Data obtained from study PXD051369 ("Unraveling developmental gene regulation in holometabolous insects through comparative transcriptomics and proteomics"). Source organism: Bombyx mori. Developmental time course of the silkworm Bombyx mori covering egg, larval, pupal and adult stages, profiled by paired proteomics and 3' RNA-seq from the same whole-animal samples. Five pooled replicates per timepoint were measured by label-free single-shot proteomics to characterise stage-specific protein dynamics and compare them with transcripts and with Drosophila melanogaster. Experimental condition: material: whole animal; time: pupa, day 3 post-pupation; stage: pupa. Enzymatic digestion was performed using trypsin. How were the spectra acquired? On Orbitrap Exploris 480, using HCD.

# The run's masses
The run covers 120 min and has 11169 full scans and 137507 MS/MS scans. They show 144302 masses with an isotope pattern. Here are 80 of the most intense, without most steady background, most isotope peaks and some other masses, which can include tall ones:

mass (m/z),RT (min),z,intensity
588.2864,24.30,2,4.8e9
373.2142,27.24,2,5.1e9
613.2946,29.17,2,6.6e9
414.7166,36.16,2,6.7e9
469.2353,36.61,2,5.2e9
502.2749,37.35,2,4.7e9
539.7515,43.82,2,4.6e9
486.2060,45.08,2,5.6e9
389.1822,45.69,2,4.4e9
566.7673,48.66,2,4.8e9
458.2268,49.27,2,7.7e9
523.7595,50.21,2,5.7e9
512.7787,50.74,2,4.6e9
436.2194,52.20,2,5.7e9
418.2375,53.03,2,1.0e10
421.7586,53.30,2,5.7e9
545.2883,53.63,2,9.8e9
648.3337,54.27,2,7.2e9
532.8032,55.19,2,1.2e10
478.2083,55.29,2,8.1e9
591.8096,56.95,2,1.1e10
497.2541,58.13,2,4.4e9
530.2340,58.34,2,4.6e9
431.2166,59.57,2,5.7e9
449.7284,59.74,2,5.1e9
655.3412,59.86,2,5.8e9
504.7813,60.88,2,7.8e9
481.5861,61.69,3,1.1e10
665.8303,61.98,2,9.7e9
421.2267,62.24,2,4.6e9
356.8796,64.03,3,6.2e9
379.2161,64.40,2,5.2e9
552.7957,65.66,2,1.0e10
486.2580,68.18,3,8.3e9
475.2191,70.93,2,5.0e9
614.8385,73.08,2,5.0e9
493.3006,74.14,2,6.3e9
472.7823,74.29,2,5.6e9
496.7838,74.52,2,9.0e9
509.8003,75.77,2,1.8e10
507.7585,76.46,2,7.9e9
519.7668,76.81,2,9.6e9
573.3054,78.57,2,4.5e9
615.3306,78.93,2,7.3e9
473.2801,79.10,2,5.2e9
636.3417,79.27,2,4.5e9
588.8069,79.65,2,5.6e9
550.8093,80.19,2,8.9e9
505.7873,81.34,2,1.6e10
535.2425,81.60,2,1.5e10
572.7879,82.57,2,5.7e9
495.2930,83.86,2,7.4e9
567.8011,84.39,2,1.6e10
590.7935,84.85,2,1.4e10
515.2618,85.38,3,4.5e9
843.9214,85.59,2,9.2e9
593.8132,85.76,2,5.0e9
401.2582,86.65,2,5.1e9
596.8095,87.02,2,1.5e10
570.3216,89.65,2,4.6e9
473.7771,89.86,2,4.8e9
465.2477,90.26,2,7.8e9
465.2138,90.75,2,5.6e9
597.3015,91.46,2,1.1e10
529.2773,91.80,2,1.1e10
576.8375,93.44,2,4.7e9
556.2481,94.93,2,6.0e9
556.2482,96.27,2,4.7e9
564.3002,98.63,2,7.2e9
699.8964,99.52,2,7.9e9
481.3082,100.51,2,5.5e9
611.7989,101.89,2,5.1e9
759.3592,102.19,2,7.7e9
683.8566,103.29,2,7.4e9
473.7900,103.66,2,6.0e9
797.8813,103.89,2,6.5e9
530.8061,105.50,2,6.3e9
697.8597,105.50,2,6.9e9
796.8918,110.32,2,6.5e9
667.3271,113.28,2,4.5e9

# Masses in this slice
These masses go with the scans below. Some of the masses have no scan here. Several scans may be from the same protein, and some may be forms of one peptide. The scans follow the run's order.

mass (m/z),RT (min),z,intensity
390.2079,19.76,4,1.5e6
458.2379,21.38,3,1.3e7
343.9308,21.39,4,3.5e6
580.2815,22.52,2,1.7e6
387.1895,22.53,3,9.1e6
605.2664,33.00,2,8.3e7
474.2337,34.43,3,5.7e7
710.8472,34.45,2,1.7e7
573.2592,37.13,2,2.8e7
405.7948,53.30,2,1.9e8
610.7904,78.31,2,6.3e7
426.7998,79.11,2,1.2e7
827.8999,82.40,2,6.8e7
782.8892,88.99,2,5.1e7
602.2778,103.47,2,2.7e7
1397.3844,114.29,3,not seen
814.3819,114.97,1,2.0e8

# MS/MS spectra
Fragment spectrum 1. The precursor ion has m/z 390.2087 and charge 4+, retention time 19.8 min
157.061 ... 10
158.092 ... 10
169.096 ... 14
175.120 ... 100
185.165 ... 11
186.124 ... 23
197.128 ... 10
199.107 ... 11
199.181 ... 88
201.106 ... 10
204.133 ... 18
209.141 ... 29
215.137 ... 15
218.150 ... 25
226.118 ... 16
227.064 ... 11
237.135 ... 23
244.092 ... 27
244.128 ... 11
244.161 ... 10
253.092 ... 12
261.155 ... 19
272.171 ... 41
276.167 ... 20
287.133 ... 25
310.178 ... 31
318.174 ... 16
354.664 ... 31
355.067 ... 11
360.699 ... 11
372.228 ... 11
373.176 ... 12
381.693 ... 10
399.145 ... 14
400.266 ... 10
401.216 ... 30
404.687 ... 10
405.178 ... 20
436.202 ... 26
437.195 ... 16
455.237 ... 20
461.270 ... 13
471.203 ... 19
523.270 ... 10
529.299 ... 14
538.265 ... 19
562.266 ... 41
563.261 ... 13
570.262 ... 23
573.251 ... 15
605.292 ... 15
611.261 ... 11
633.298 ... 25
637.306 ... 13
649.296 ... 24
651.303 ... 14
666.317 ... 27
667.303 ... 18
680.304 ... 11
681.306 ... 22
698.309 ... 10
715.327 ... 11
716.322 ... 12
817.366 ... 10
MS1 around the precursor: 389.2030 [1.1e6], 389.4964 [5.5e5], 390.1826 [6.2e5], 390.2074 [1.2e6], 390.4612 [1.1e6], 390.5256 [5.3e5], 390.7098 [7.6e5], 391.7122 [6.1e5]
Peak labels:
y1 +R: 175.120
y2 +P: 272.171
y3 +K: 400.266
y4 +E: 529.299
y8 2+: 523.270
b2 +GK: 186.124
y1-NH3: 158.092
b2-NH3: 169.096
Candidate sequences:
1. GKVNNC[Carbamidomethyl]DKLEKPR: 0.80
From: Very low-density lipoprotein receptor isoform 3 (Q1HQA4), if the peptide is right

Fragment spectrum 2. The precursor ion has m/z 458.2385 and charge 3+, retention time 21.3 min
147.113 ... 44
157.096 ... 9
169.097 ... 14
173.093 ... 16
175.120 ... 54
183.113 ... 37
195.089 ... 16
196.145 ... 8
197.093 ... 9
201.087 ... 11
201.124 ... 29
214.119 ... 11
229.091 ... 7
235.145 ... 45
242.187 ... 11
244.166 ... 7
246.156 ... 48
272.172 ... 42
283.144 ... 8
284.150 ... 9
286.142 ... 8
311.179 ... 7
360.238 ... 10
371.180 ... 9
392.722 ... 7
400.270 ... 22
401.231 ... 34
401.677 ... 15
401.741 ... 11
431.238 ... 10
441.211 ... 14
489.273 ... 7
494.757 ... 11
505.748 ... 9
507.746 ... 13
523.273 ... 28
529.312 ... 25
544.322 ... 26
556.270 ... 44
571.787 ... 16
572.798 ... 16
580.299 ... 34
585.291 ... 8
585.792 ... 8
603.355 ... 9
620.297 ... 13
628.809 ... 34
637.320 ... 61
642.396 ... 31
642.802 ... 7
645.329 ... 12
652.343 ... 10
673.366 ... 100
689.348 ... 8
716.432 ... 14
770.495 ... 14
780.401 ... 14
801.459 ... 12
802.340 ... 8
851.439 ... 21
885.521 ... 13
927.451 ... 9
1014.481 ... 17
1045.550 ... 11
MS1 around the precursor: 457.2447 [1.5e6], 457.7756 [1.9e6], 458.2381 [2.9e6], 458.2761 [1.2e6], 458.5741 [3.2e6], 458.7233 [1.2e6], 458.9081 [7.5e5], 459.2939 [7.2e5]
Peak labels:
y1 +R: 175.120
y2 +P: 272.172
y3 +K: 400.270
y4 +E: 529.312
y5 +L: 642.396
y6 +K: 770.495
y7 +D: 885.521
y8 +C[Carbamidomethyl]: 1045.550
y8 2+: 523.273
y9 2+ +N: 580.299
y10 2+ +N: 637.320
b2 +VN: 214.119
y9-NH3 2+: 571.787
y10-NH3 2+: 628.809
b2-NH3: 197.093
Candidate sequences:
1. VNNC[Carbamidomethyl]DKLEKPR: 0.99
From: Very low-density lipoprotein receptor isoform 3 (Q1HQA4)

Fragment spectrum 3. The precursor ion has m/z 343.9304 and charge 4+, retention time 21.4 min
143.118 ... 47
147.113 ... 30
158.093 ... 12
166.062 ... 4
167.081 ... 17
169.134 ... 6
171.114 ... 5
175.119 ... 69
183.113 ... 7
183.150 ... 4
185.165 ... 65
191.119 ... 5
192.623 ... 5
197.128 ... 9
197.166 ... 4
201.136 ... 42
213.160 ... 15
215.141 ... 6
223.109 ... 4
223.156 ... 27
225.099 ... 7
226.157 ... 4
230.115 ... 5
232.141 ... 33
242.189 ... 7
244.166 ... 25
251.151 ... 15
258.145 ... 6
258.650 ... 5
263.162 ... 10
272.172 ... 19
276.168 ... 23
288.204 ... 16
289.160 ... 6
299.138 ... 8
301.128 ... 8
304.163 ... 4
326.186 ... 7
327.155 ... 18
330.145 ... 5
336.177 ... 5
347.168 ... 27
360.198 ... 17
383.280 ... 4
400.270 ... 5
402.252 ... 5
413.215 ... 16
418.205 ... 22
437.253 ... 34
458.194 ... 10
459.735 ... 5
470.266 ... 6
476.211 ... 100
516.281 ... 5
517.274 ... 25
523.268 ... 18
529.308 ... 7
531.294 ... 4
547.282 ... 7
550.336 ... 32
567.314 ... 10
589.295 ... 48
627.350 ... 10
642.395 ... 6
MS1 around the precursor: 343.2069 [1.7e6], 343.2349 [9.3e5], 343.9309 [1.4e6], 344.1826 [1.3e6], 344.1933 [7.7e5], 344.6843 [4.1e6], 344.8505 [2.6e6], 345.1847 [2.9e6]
The same neutral mass as scan 2, at another charge and at about the same time. Recurring here: that scan's y1, y2, y3, y4 and y5.
Peak labels:
y1 +R: 175.119
y2 +P: 272.172
y3 +K: 400.270
y4 +E: 529.308
y5 +L: 642.395
y1-NH3: 158.093
Candidate sequences:
1. VNNC[Carbamidomethyl]DKLEKPR: 0.90
From: Very low-density lipoprotein receptor isoform 3 (Q1HQA4)

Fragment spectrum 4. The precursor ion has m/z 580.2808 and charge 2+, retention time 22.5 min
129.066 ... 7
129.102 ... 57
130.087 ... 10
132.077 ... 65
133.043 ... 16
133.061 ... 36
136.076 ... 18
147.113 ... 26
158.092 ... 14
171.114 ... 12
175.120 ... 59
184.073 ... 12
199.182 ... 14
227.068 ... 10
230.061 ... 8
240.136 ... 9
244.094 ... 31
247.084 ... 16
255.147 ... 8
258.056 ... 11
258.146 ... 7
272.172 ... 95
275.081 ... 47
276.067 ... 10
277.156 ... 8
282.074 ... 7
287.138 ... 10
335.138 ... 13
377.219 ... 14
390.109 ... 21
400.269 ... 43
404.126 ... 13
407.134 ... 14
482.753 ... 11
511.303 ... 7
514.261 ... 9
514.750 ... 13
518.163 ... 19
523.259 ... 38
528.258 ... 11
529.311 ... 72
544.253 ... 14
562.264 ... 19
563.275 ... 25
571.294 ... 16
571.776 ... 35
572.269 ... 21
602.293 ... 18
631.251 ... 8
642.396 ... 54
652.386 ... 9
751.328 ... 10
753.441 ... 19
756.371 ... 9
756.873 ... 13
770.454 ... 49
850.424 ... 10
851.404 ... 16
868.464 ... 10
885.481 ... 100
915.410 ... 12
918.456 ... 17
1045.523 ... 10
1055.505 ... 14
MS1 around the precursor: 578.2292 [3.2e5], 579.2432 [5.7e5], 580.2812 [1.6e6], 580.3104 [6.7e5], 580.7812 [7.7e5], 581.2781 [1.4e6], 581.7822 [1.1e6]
Peak labels:
y1 +R: 175.120
y2 +P: 272.172
y3 +K: 400.269
y4 +E: 529.311
y5 +I: 642.396
y6 +Q: 770.454
y7 +D: 885.481
y8 2+ +C[Carbamidomethyl]: 523.259
b2 +NC[Carbamidomethyl]: 275.081
b3 +D: 390.109
b4 +Q: 518.163
b5 +I: 631.251
y1-NH3: 158.092
y2-NH3: 255.147
y4-H2O: 511.303
y6-NH3 2+: 377.219
y8-NH3 2+: 514.750
b2-NH3: 258.056
a2: 247.084
int EK-H2O: 240.136
int DQ: 244.094
int EK: 258.146
int C[Carbamidomethyl]D: 276.067
int C[Carbamidomethyl]DQ: 404.126
imm(C(cam)): 133.043
Candidate sequences:
1. NC[Carbamidomethyl]DQIEKPR: 0.99
From: a variant or close relative of Very low-density lipoprotein receptor isoform 3 (Q1HQA4)

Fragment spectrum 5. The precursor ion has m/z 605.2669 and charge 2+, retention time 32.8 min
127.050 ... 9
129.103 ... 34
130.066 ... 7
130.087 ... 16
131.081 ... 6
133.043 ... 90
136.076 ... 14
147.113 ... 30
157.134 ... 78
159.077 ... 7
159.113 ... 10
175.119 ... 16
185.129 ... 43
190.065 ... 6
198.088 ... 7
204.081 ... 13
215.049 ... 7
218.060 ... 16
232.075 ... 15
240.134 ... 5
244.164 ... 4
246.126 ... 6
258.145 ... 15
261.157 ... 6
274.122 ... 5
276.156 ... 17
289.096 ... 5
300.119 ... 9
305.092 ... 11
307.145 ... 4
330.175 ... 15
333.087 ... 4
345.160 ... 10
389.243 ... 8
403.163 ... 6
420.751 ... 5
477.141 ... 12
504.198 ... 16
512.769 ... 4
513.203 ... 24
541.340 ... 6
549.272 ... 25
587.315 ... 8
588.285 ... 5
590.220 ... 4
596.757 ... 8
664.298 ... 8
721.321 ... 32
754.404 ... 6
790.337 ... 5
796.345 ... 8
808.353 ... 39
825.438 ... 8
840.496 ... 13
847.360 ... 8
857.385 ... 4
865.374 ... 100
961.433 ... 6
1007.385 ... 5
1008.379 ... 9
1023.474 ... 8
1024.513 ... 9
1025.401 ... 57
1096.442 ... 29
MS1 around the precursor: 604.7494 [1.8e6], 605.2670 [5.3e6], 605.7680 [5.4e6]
Peak labels:
y1 +K: 147.113
y2 +E: 276.156
y3 +I: 389.243
y4 +C[Carbamidomethyl]: 549.272
y5 +D: 664.298
y6 +G: 721.321
y7 +S: 808.353
y8 +G: 865.374
y9 +C[Carbamidomethyl]: 1025.401
y9 2+: 513.203
y10 +A: 1096.442
b2 +LA: 185.129
b3 +C[Carbamidomethyl]: 345.160
y1-H2O: 129.103
y1-NH3: 130.087
y2-H2O: 258.145
y7-H2O: 790.337
y8-H2O: 847.360
y9-NH3: 1008.379
y9-H2O 2+: 504.198
a2: 157.134
p-NH3 2+: 596.757
int C[Carbamidomethyl]G-CO: 190.065
int AC[Carbamidomethyl]-CO: 204.081
int C[Carbamidomethyl]G: 218.060
int AC[Carbamidomethyl]: 232.075
int C[Carbamidomethyl]I-CO: 246.126
int C[Carbamidomethyl]I: 274.122
int AC[Carbamidomethyl]G: 289.096
int C[Carbamidomethyl]GS: 305.092
int GDC[Carbamidomethyl]: 333.087
int C[Carbamidomethyl]IE: 403.163
imm(C(cam)): 133.043
Candidate sequences:
1. LAC[Carbamidomethyl]GSGDC[Carbamidomethyl]IEK: 0.99
From: Very low-density lipoprotein receptor isoform 3 (Q1HQA4)

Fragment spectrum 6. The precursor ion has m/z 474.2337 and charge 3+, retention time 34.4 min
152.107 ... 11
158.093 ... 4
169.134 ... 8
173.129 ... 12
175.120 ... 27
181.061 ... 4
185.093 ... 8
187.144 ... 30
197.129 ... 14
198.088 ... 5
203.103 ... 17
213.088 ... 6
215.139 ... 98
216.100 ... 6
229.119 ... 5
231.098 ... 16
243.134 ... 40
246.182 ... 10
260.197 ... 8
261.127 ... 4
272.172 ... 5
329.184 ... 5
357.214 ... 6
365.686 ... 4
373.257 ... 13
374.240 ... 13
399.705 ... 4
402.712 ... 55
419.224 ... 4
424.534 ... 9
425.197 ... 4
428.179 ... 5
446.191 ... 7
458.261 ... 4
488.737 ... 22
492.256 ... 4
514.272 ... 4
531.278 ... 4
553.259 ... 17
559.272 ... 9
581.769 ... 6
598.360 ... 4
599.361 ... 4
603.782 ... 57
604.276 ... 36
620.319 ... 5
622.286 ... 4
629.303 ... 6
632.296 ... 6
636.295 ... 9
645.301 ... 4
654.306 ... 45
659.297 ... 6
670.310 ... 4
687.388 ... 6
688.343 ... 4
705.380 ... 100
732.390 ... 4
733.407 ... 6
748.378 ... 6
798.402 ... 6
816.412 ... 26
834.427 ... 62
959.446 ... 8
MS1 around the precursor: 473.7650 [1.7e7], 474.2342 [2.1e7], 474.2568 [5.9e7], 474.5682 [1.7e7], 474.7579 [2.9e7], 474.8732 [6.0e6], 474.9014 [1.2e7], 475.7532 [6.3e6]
Peak labels:
y1 +R: 175.120
y3 +VV: 373.257
y6 2+ +C[Carbamidomethyl]RD: 402.712
y8 2+ +GD: 488.737
y9 2+ +E: 553.259
y10 2+ +T: 603.782
y11 2+ +T: 654.306
b2 +LT: 215.139
y1-NH3: 158.093
y8-NH3: 959.446
y11-H2O 2+: 645.301
b2-H2O: 197.129
a2: 187.144
int TT-H2O: 185.093
int TT: 203.103
int TE-H2O: 213.088
int TE: 231.098
Candidate sequences:
1. LTTEGDC[Carbamidomethyl]RDVVR: 0.99
From: Very low-density lipoprotein receptor isoform 3 (Q1HQA4)
Probable co-eluting peptide: SLQQGYPR/2 at m/z 474.75, with y2 272.172, b3 329.184, y4 492.256, y5 620.319, y6 748.378

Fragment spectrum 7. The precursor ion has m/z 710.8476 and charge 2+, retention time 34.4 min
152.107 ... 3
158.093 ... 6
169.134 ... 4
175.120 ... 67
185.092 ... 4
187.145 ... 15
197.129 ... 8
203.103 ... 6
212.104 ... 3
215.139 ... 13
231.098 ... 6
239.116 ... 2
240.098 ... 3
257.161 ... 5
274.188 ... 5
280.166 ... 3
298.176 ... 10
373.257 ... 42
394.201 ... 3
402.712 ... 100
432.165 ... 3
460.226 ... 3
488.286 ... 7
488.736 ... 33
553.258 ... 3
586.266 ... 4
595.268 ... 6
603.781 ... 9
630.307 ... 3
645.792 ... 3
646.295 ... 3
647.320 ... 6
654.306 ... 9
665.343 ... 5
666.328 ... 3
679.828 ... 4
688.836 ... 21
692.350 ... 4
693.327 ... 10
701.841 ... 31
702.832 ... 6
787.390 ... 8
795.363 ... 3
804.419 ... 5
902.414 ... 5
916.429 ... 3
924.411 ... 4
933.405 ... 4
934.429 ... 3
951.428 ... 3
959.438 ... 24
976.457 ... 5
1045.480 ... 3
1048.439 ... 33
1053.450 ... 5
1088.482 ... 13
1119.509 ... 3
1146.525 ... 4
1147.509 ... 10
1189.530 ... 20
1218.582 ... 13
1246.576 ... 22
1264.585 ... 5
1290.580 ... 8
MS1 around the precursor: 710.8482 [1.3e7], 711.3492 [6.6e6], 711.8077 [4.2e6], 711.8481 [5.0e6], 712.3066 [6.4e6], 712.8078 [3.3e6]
Same neutral mass as scan 6, in a different charge state and at about the same time. The peaks in common include scan 6's b2, y1, y3, y6 2+, y8 2+, y9 2+, y10 2+ and y11 2+.
Peak labels:
y1 +R: 175.120
y2 +V: 274.188
y3 +V: 373.257
y4 +D: 488.286
y6 +C[Carbamidomethyl]R: 804.419
y6 2+: 402.712
y7 2+ +D: 460.226
y8 +G: 976.457
y8 2+: 488.736
y9 2+ +E: 553.258
y10 2+ +T: 603.781
y11 2+ +T: 654.306
b2 +LT: 215.139
b8: 933.405
b9 +D: 1048.439
b10 +V: 1147.509
b11 +V: 1246.576
y1-NH3: 158.093
y2-NH3: 257.161
y6-NH3: 787.390
y6-NH3 2+: 394.201
y7-NH3: 902.414
y8-NH3: 959.438
y9-NH3: 1088.482
y10-NH3: 1189.530
y10-NH3 2+: 595.268
y11-NH3: 1290.580
y11-NH3 2+: 645.792
b2-H2O: 197.129
b3-H2O: 298.176
a2: 187.145
a10: 1119.509
a11: 1218.582
p-H2O 2+: 701.841
int TT-H2O: 185.092
int TT: 203.103
int TE: 231.098
int DC[Carbamidomethyl]R: 432.165
y11-NH3 2+ 13C: 646.295
Candidate sequences:
1. LTTEGDC[Carbamidomethyl]RDVVR: 0.99
From: Very low-density lipoprotein receptor isoform 3 (Q1HQA4)

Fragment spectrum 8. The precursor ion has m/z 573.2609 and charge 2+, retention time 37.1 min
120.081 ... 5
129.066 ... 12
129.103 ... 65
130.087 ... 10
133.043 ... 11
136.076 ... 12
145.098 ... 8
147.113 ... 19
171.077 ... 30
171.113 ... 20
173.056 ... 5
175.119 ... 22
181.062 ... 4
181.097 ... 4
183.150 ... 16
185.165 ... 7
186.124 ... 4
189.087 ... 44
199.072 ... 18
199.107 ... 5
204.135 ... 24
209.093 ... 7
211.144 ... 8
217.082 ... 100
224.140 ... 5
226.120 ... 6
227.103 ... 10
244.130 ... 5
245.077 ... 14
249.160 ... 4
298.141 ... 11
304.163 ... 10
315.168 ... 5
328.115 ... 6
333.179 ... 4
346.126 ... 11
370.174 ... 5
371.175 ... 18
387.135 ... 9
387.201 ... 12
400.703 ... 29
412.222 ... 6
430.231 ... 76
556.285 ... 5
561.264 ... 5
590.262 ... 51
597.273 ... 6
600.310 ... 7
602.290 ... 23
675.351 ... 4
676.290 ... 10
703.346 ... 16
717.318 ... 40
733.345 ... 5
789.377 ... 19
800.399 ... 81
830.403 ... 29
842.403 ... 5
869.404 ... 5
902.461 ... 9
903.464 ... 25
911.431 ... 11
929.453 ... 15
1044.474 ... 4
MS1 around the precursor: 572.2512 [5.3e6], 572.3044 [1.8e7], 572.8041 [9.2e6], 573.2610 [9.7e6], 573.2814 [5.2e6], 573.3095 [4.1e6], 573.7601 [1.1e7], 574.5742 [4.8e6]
Peak labels:
y1 +K: 147.113
y2 +G: 204.135
y3 +E: 333.179
y4 +P: 430.231
y5 +C[Carbamidomethyl]: 590.262
y6 +I: 703.346
y7 +P: 800.399
y7 2+: 400.703
y9 +DE: 1044.474
b2 +TD: 217.082
b3 +E: 346.126
y1-H2O: 129.103
y1-NH3: 130.087
y2-H2O: 186.124
y3-H2O: 315.168
y4-H2O: 412.222
y8-H2O: 911.431
b2-H2O: 199.072
b3-H2O: 328.115
a2: 189.087
int PI-CO: 183.150
int EP-CO: 199.107
int EP-H2O: 209.093
int PI: 211.144
int EP: 227.103
int DE: 245.077
int PIC[Carbamidomethyl]: 371.175
int C[Carbamidomethyl]PE: 387.135
int PIC[Carbamidomethyl]PE: 597.273
imm(C(cam)): 133.043
Candidate sequences:
1. TDEPIC[Carbamidomethyl]PEGK: 0.99
From: Very low-density lipoprotein receptor isoform 3 (Q1HQA4)

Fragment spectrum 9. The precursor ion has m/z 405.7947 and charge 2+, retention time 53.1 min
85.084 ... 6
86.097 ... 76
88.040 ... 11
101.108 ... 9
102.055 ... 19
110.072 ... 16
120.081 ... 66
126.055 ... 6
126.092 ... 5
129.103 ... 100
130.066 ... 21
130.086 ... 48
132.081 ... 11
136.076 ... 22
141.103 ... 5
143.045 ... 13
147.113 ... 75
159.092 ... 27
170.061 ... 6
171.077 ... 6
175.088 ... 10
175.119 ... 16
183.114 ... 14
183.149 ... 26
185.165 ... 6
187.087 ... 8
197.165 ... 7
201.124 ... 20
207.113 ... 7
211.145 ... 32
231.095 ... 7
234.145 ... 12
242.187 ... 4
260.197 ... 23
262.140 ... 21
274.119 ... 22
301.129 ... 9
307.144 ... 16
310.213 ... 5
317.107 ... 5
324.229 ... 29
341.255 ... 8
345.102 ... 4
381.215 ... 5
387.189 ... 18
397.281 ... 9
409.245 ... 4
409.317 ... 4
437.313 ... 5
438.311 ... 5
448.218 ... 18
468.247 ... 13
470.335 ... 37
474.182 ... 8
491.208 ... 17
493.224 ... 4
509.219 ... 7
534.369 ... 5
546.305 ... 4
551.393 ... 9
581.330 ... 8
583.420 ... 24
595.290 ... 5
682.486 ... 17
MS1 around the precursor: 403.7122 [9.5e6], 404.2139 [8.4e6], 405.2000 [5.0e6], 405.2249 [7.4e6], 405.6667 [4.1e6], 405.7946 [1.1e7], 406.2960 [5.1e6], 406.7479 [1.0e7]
Peak labels:
y1 +K: 147.113
y2 +L: 260.197
y4 +PI: 470.335
y5 +L: 583.420
y6 +V: 682.486
b3 +KVL: 341.255
b4 +P: 438.311
b5 +I: 551.393
y1-H2O: 129.103
y1-NH3: 130.086
y2-H2O: 242.187
b2-NH3: 211.145
b3-NH3: 324.229
b5-NH3: 534.369
a1: 101.108
p-NH3 2+: 397.281
int VLP: 310.213
int LPIL: 437.313
imm(L/I): 86.097
Candidate sequences:
1. KVLPILK: 0.98
From: Very low-density lipoprotein receptor isoform 3 (Q1HQA4)

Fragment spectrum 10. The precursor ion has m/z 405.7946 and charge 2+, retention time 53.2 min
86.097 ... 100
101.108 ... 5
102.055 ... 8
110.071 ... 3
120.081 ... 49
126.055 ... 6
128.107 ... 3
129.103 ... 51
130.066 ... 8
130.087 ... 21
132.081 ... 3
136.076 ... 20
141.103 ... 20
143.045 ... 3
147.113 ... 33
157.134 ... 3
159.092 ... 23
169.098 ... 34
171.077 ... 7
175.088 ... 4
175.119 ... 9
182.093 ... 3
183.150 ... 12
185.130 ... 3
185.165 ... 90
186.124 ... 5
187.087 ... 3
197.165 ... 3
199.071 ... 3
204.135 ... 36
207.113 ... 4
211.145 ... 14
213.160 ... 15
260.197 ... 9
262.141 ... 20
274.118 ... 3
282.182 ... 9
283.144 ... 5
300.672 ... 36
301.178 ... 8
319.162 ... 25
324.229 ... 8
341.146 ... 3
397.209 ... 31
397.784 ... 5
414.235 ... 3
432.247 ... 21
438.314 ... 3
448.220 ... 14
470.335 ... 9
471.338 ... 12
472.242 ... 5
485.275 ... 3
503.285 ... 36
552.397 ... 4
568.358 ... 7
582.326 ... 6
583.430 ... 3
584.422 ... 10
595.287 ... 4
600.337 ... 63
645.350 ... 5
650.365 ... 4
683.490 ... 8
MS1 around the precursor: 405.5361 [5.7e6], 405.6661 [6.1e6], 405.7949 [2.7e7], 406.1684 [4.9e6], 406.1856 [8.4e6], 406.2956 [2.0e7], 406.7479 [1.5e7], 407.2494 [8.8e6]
The same precursor as scan 9 and at about the same time. The peaks in common include that scan's b4, y1, y2 and y4.
Peak labels:
y1 +K: 147.113
y2 +L: 260.197
y4 +PI: 470.335
b4: 438.314
y1-H2O: 129.103
y1-NH3: 130.087
b2-NH3: 211.145
b3-NH3: 324.229
a1: 101.108
imm(L/I): 86.097
Candidate sequences:
1. KVLPILK: 0.95
From: Very low-density lipoprotein receptor isoform 3 (Q1HQA4)

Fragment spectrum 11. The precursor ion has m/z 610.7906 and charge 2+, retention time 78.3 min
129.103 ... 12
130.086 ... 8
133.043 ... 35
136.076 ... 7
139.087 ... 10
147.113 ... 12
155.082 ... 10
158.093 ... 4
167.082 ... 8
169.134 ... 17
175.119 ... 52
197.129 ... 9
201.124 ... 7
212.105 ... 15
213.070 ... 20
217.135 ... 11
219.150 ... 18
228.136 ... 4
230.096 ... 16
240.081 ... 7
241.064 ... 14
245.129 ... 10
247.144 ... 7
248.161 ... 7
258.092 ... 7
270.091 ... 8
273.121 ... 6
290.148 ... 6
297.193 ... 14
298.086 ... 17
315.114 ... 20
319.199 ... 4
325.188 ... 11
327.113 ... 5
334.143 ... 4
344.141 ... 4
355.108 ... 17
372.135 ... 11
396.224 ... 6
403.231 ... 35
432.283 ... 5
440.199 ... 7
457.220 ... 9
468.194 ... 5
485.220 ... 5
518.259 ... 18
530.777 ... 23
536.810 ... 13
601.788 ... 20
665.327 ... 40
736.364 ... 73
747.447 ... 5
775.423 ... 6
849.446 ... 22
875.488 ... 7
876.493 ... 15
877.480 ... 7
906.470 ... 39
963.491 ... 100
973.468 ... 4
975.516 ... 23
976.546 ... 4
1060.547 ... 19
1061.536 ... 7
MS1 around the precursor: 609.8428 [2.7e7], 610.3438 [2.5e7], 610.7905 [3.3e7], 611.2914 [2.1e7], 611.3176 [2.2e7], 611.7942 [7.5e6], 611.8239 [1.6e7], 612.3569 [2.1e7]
Peak labels:
y1 +R: 175.119
y2 +D: 290.148
y3 +I: 403.231
y4 +D: 518.259
y5 +F: 665.327
y6 +A: 736.364
y7 +L: 849.446
y8 +G: 906.470
y9 +G: 963.491
y10 +P: 1060.547
y10 2+: 530.777
b2 +C[Carbamidomethyl]P: 258.092
b3 +G: 315.114
b4 +G: 372.135
b5 +L: 485.220
y1-NH3: 158.093
y2-NH3: 273.121
b2-H2O: 240.081
a1: 133.043
a2: 230.096
a4: 344.141
p-H2O 2+: 601.788
int PG: 155.082
int PGG: 212.105
int GGL: 228.136
int PGGL: 325.188
int AFD: 334.143
int PGGLA: 396.224
Candidate sequences:
1. C[Carbamidomethyl]PGGLAFDIDR: 0.99
From: a variant or close relative of Very low-density lipoprotein receptor isoform 3 (Q1HQA4)

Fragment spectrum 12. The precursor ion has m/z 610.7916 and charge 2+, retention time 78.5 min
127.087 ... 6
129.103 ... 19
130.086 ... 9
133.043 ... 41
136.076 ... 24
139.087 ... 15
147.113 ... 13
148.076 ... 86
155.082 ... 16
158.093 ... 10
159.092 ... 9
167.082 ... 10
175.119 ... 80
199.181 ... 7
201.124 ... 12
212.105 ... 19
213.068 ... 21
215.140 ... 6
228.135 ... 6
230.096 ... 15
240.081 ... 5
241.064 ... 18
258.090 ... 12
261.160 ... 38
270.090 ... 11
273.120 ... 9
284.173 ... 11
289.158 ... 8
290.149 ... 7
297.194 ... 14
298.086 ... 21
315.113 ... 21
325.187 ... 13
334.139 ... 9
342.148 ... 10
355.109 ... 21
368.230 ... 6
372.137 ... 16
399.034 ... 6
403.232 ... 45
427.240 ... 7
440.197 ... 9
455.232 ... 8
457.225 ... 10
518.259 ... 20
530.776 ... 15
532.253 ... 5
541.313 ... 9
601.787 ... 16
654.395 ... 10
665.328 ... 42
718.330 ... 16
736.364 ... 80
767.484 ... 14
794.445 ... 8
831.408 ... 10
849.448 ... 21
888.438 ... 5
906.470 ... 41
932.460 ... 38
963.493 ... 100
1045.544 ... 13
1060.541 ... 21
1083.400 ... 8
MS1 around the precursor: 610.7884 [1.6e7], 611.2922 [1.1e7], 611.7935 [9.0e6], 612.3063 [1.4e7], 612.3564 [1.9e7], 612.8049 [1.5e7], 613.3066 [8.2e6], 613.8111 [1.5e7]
The same precursor as scan 11 and at about the same time. Shared peaks include scan 11's y4, y5, y6, y7, y8, y9, y10 and y10 2+.
Peak labels:
y1 +R: 175.119
y2 +D: 290.149
y3 +I: 403.232
y4 +D: 518.259
y5 +F: 665.328
y6 +A: 736.364
y7 +L: 849.448
y8 +G: 906.470
y9 +G: 963.493
y10 +P: 1060.541
y10 2+: 530.776
b2 +C[Carbamidomethyl]P: 258.090
b3 +G: 315.113
b4 +G: 372.137
y1-NH3: 158.093
y2-NH3: 273.120
b2-H2O: 240.081
a1: 133.043
a2: 230.096
p-H2O 2+: 601.787
int PG-CO: 127.087
int PG: 155.082
int PGG: 212.105
int GGL: 228.135
int PGGL: 325.187
int AFD: 334.139
Candidate sequences:
1. C[Carbamidomethyl]PGGLAFDIDR: 0.99
From: a variant or close relative of Very low-density lipoprotein receptor isoform 3 (Q1HQA4)

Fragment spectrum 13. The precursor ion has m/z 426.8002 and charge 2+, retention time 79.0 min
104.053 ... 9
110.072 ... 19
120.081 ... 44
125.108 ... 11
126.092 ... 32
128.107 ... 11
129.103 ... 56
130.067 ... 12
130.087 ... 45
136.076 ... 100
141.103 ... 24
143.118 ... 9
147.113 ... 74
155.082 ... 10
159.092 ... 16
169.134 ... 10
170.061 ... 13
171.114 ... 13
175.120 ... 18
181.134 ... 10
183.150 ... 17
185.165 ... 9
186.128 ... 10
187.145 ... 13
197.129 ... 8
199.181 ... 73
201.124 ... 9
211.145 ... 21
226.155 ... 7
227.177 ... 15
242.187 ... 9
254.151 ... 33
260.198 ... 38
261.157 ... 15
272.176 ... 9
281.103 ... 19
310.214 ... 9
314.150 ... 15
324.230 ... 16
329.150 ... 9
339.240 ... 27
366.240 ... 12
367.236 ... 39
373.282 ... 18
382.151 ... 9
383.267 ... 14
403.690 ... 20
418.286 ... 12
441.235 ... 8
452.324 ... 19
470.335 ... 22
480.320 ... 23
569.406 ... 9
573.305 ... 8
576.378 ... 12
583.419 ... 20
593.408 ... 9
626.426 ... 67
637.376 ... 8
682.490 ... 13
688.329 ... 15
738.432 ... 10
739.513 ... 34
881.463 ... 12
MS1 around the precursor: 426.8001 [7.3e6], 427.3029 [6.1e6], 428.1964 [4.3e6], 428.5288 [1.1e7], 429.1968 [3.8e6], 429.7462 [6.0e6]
Compared with scan 9, this peptide measures about 42.01 Da heavier. Recurring here: scan 9's y1, y2, y4, y5 and y6. Moved by the same mass: scan 9's b3 to 383.267, b4 to 480.320, b5 to 593.408.
Peak labels:
y1 +K: 147.113
y2 +L: 260.198
y3 +I: 373.282
y4 +P: 470.335
y5 +L: 583.419
y6 +V: 682.490
b1 +[Acetyl]-K: 171.114
b3 +VL: 383.267
b4 +P: 480.320
b5 +I: 593.408
y1-H2O: 129.103
y1-NH3: 130.087
y4-H2O: 452.324
b3-NH3: 366.240
b5-NH3: 576.378
a1: 143.118
a2: 242.187
p-NH3 2+: 418.286
int VLP: 310.214
int LPI: 324.230
Candidate sequences:
1. [Acetyl]-KVLPILK: 0.90
From: Very low-density lipoprotein receptor isoform 3 (Q1HQA4)

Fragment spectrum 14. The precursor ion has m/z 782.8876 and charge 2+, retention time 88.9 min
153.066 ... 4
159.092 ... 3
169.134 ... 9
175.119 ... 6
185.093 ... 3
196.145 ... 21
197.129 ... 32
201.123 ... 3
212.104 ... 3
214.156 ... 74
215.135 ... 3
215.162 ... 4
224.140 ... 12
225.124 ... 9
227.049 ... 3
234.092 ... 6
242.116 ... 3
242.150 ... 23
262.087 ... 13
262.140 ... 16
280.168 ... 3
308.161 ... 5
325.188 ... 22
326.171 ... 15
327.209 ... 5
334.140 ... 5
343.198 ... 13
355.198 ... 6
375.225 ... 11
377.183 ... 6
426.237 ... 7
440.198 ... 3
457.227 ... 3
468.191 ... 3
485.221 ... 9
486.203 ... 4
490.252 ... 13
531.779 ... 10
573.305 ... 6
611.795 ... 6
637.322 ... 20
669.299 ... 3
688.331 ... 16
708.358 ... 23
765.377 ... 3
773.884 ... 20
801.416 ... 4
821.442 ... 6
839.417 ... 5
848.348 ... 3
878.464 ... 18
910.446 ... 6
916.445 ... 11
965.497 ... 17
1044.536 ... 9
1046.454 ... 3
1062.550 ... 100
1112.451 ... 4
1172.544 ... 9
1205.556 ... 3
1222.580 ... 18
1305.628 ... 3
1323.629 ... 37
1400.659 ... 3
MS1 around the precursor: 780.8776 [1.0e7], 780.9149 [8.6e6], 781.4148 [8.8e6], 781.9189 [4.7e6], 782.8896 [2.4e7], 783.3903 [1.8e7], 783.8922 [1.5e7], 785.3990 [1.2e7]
Peak labels:
y2 +DK: 262.140
y3 +L: 375.225
y4 +D: 490.252
y5 +F: 637.322
y6 +A: 708.358
y7 +L: 821.442
y8 +G: 878.464
y9 +S: 965.497
y10 +P: 1062.550
y10 2+: 531.779
y11 +C[Carbamidomethyl]: 1222.580
y11 2+: 611.795
y12 +T: 1323.629
b2 +QI: 242.150
b3 +T: 343.198
y10-H2O: 1044.536
y11-NH3: 1205.556
y12-H2O: 1305.628
b2-H2O: 224.140
b2-NH3: 225.124
b3-H2O: 325.188
b3-NH3: 326.171
b4-H2O: 485.221
b4-NH3: 486.203
b6-H2O: 669.299
b8-H2O: 839.417
b9-H2O: 910.446
b11-H2O: 1172.544
b13-H2O: 1400.659
a2: 214.156
p-H2O 2+: 773.884
int PS: 185.093
int TC[Carbamidomethyl]-CO: 234.092
int PSG: 242.116
int TC[Carbamidomethyl]: 262.087
int AFD: 334.140
int PSGL: 355.198
int PSGLA: 426.237
int PSGLAF: 573.305
Candidate sequences:
1. QITC[Carbamidomethyl]PSGLAFDLDK: 0.99
From: Very low-density lipoprotein receptor isoform 3 (Q1HQA4)

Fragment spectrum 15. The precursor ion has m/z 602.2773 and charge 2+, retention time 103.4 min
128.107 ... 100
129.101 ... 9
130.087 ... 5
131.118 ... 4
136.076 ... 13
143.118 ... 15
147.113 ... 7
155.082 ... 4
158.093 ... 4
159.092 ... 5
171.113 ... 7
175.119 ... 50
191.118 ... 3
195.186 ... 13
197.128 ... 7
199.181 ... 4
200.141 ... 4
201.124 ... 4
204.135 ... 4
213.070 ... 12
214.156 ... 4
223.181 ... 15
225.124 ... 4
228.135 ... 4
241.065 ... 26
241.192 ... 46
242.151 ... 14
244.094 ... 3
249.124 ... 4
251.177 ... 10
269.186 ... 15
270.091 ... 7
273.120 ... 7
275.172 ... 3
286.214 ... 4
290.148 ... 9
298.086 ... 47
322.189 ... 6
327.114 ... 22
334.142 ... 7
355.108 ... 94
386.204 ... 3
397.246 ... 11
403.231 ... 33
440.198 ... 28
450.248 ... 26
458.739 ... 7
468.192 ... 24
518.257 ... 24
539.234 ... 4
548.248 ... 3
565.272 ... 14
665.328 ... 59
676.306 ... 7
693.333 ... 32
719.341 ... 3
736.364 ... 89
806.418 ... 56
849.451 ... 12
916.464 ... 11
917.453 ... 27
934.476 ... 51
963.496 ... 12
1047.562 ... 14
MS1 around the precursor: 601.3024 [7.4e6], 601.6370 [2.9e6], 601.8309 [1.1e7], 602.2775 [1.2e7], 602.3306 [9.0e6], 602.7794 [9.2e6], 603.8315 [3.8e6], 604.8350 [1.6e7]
Against scan 11, the neutral mass is about 17.03 Da lighter. The peaks in common include that scan's y1, y2, y3, y4, y5, y6, y7 and y9. Shifted by that mass: that scan's b2 to 241.065, b3 to 298.086, b4 to 355.108, b5 to 468.192.
Peak labels:
y1 +R: 175.119
y2 +D: 290.148
y3 +I: 403.231
y4 +D: 518.257
y5 +F: 665.328
y6 +A: 736.364
y7 +L: 849.451
y9 +GG: 963.496
b2 +C[Pyro-carbamidomethyl]P: 241.065
b3 +G: 298.086
b4 +G: 355.108
b5 +L: 468.192
b6 +A: 539.234
y1-NH3: 158.093
y2-NH3: 273.120
y3-NH3: 386.204
y6-NH3: 719.341
a2: 213.070
a3: 270.091
a4: 327.114
a5: 440.198
int GL-CO: 143.118
int PG: 155.082
int GL: 171.113
int GGL: 228.135
int GLA: 242.151
int AFD: 334.142
Candidate sequences:
1. C[Pyro-carbamidomethyl]PGGLAFDIDR: 0.75
From: a variant or close relative of Very low-density lipoprotein receptor isoform 3 (Q1HQA4), if the peptide is right

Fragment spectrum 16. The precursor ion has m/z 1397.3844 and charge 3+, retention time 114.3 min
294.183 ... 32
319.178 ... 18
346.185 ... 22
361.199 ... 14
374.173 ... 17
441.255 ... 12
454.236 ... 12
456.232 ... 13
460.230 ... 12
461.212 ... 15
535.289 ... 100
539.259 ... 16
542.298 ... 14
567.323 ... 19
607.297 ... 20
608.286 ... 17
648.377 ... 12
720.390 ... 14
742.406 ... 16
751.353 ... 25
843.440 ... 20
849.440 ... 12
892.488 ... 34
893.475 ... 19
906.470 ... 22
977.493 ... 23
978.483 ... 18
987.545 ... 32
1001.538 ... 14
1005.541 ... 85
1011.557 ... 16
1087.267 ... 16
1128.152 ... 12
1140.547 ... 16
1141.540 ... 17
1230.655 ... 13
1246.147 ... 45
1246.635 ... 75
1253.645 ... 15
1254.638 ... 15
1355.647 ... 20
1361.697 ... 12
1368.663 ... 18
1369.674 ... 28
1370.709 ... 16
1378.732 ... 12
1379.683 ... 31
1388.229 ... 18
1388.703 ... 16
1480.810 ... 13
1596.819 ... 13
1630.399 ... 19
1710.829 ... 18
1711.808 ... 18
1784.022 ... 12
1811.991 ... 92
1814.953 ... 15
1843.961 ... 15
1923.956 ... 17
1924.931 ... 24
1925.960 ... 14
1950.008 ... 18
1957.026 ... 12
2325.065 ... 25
Peak labels:
y3 +GNR: 346.185
y4 +N: 460.230
y5 +F: 607.297
y6 +I: 720.390
y8 +EQ: 977.493
y9 +Y: 1140.547
y10 +L: 1253.645
y11 +D: 1368.663
y14 +DNI: 1710.829
y16 +NV: 1923.956
b6: 567.323
b9 +PNQ: 906.470
b10 +V: 1005.541
b12 +PQ: 1230.655
b13 +M: 1361.697
y24-NH3 2+: 1355.647
b10-H2O: 987.545
int IEPN: 454.236
int VPQM: 456.232
y10 13C: 1254.638
y11 13C: 1369.674
Candidate sequences:
1. IPGGIEPNQVPQMVTITFNGAVNVDNIDLYEQIFNGNR with an M+3 precursor: 0.50
2. IPGGIEPNQVPQMVTITFN[Deamidated]GAVNVDNIDLYEQIFNGNR with an M+2 precursor: 0.20
3. IPGGIEPNQVPQMVTITFNGAVNVDN[Deamidated]IDLYEQIFNGNR with an M+2 precursor: 0.10
4. IPGGIEPNQVPQMVTITFNGAVN[Deamidated]VDNIDLYEQIFNGNR with an M+2 precursor: 0.10
Either deamidation, or the instrument picked a heavier isotope.
From: Very low-density lipoprotein receptor isoform 3 (Q1HQA4)

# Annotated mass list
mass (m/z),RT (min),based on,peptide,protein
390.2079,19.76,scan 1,GKVNNC[Carbamidomethyl]DKLEKPR (uncertain),"Very low-density lipoprotein receptor isoform 3 (Q1HQA4), if the peptide is right"
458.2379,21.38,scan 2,VNNC[Carbamidomethyl]DKLEKPR,Very low-density lipoprotein receptor isoform 3 (Q1HQA4)
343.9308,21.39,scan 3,VNNC[Carbamidomethyl]DKLEKPR,Very low-density lipoprotein receptor isoform 3 (Q1HQA4)
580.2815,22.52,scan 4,NC[Carbamidomethyl]DQIEKPR,a variant or close relative of Very low-density lipoprotein receptor isoform 3 (Q1HQA4)
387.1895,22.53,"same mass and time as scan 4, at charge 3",NC[Carbamidomethyl]DQIEKPR,a variant or close relative of Very low-density lipoprotein receptor isoform 3 (Q1HQA4)
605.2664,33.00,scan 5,LAC[Carbamidomethyl]GSGDC[Carbamidomethyl]IEK,Very low-density lipoprotein receptor isoform 3 (Q1HQA4)
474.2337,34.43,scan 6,LTTEGDC[Carbamidomethyl]RDVVR,Very low-density lipoprotein receptor isoform 3 (Q1HQA4)
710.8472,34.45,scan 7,LTTEGDC[Carbamidomethyl]RDVVR,Very low-density lipoprotein receptor isoform 3 (Q1HQA4)
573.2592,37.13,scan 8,TDEPIC[Carbamidomethyl]PEGK,Very low-density lipoprotein receptor isoform 3 (Q1HQA4)
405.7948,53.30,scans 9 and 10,KVLPILK,Very low-density lipoprotein receptor isoform 3 (Q1HQA4)
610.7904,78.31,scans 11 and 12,C[Carbamidomethyl]PGGLAFDIDR,a variant or close relative of Very low-density lipoprotein receptor isoform 3 (Q1HQA4)
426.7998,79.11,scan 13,[Acetyl]-KVLPILK,Very low-density lipoprotein receptor isoform 3 (Q1HQA4)
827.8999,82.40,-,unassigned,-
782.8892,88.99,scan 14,QITC[Carbamidomethyl]PSGLAFDLDK,Very low-density lipoprotein receptor isoform 3 (Q1HQA4)
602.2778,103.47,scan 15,C[Pyro-carbamidomethyl]PGGLAFDIDR (uncertain),"a variant or close relative of Very low-density lipoprotein receptor isoform 3 (Q1HQA4), if the peptide is right"
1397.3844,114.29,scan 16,IPGGIEPNQVPQMVTITFNGAVNVDNIDLYEQIFNGNR with an M+3 precursor (uncertain),Very low-density lipoprotein receptor isoform 3 (Q1HQA4)
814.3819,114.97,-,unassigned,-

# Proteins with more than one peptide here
- Scans 2, 3, 4, 5, 6, 7, 8, 9, 10, 11, 12, 13, 14 and 16: 9 peptides of Very low-density lipoprotein receptor isoform 3 (Q1HQA4) or of its close relatives. Scans 1 and 15 may belong here too.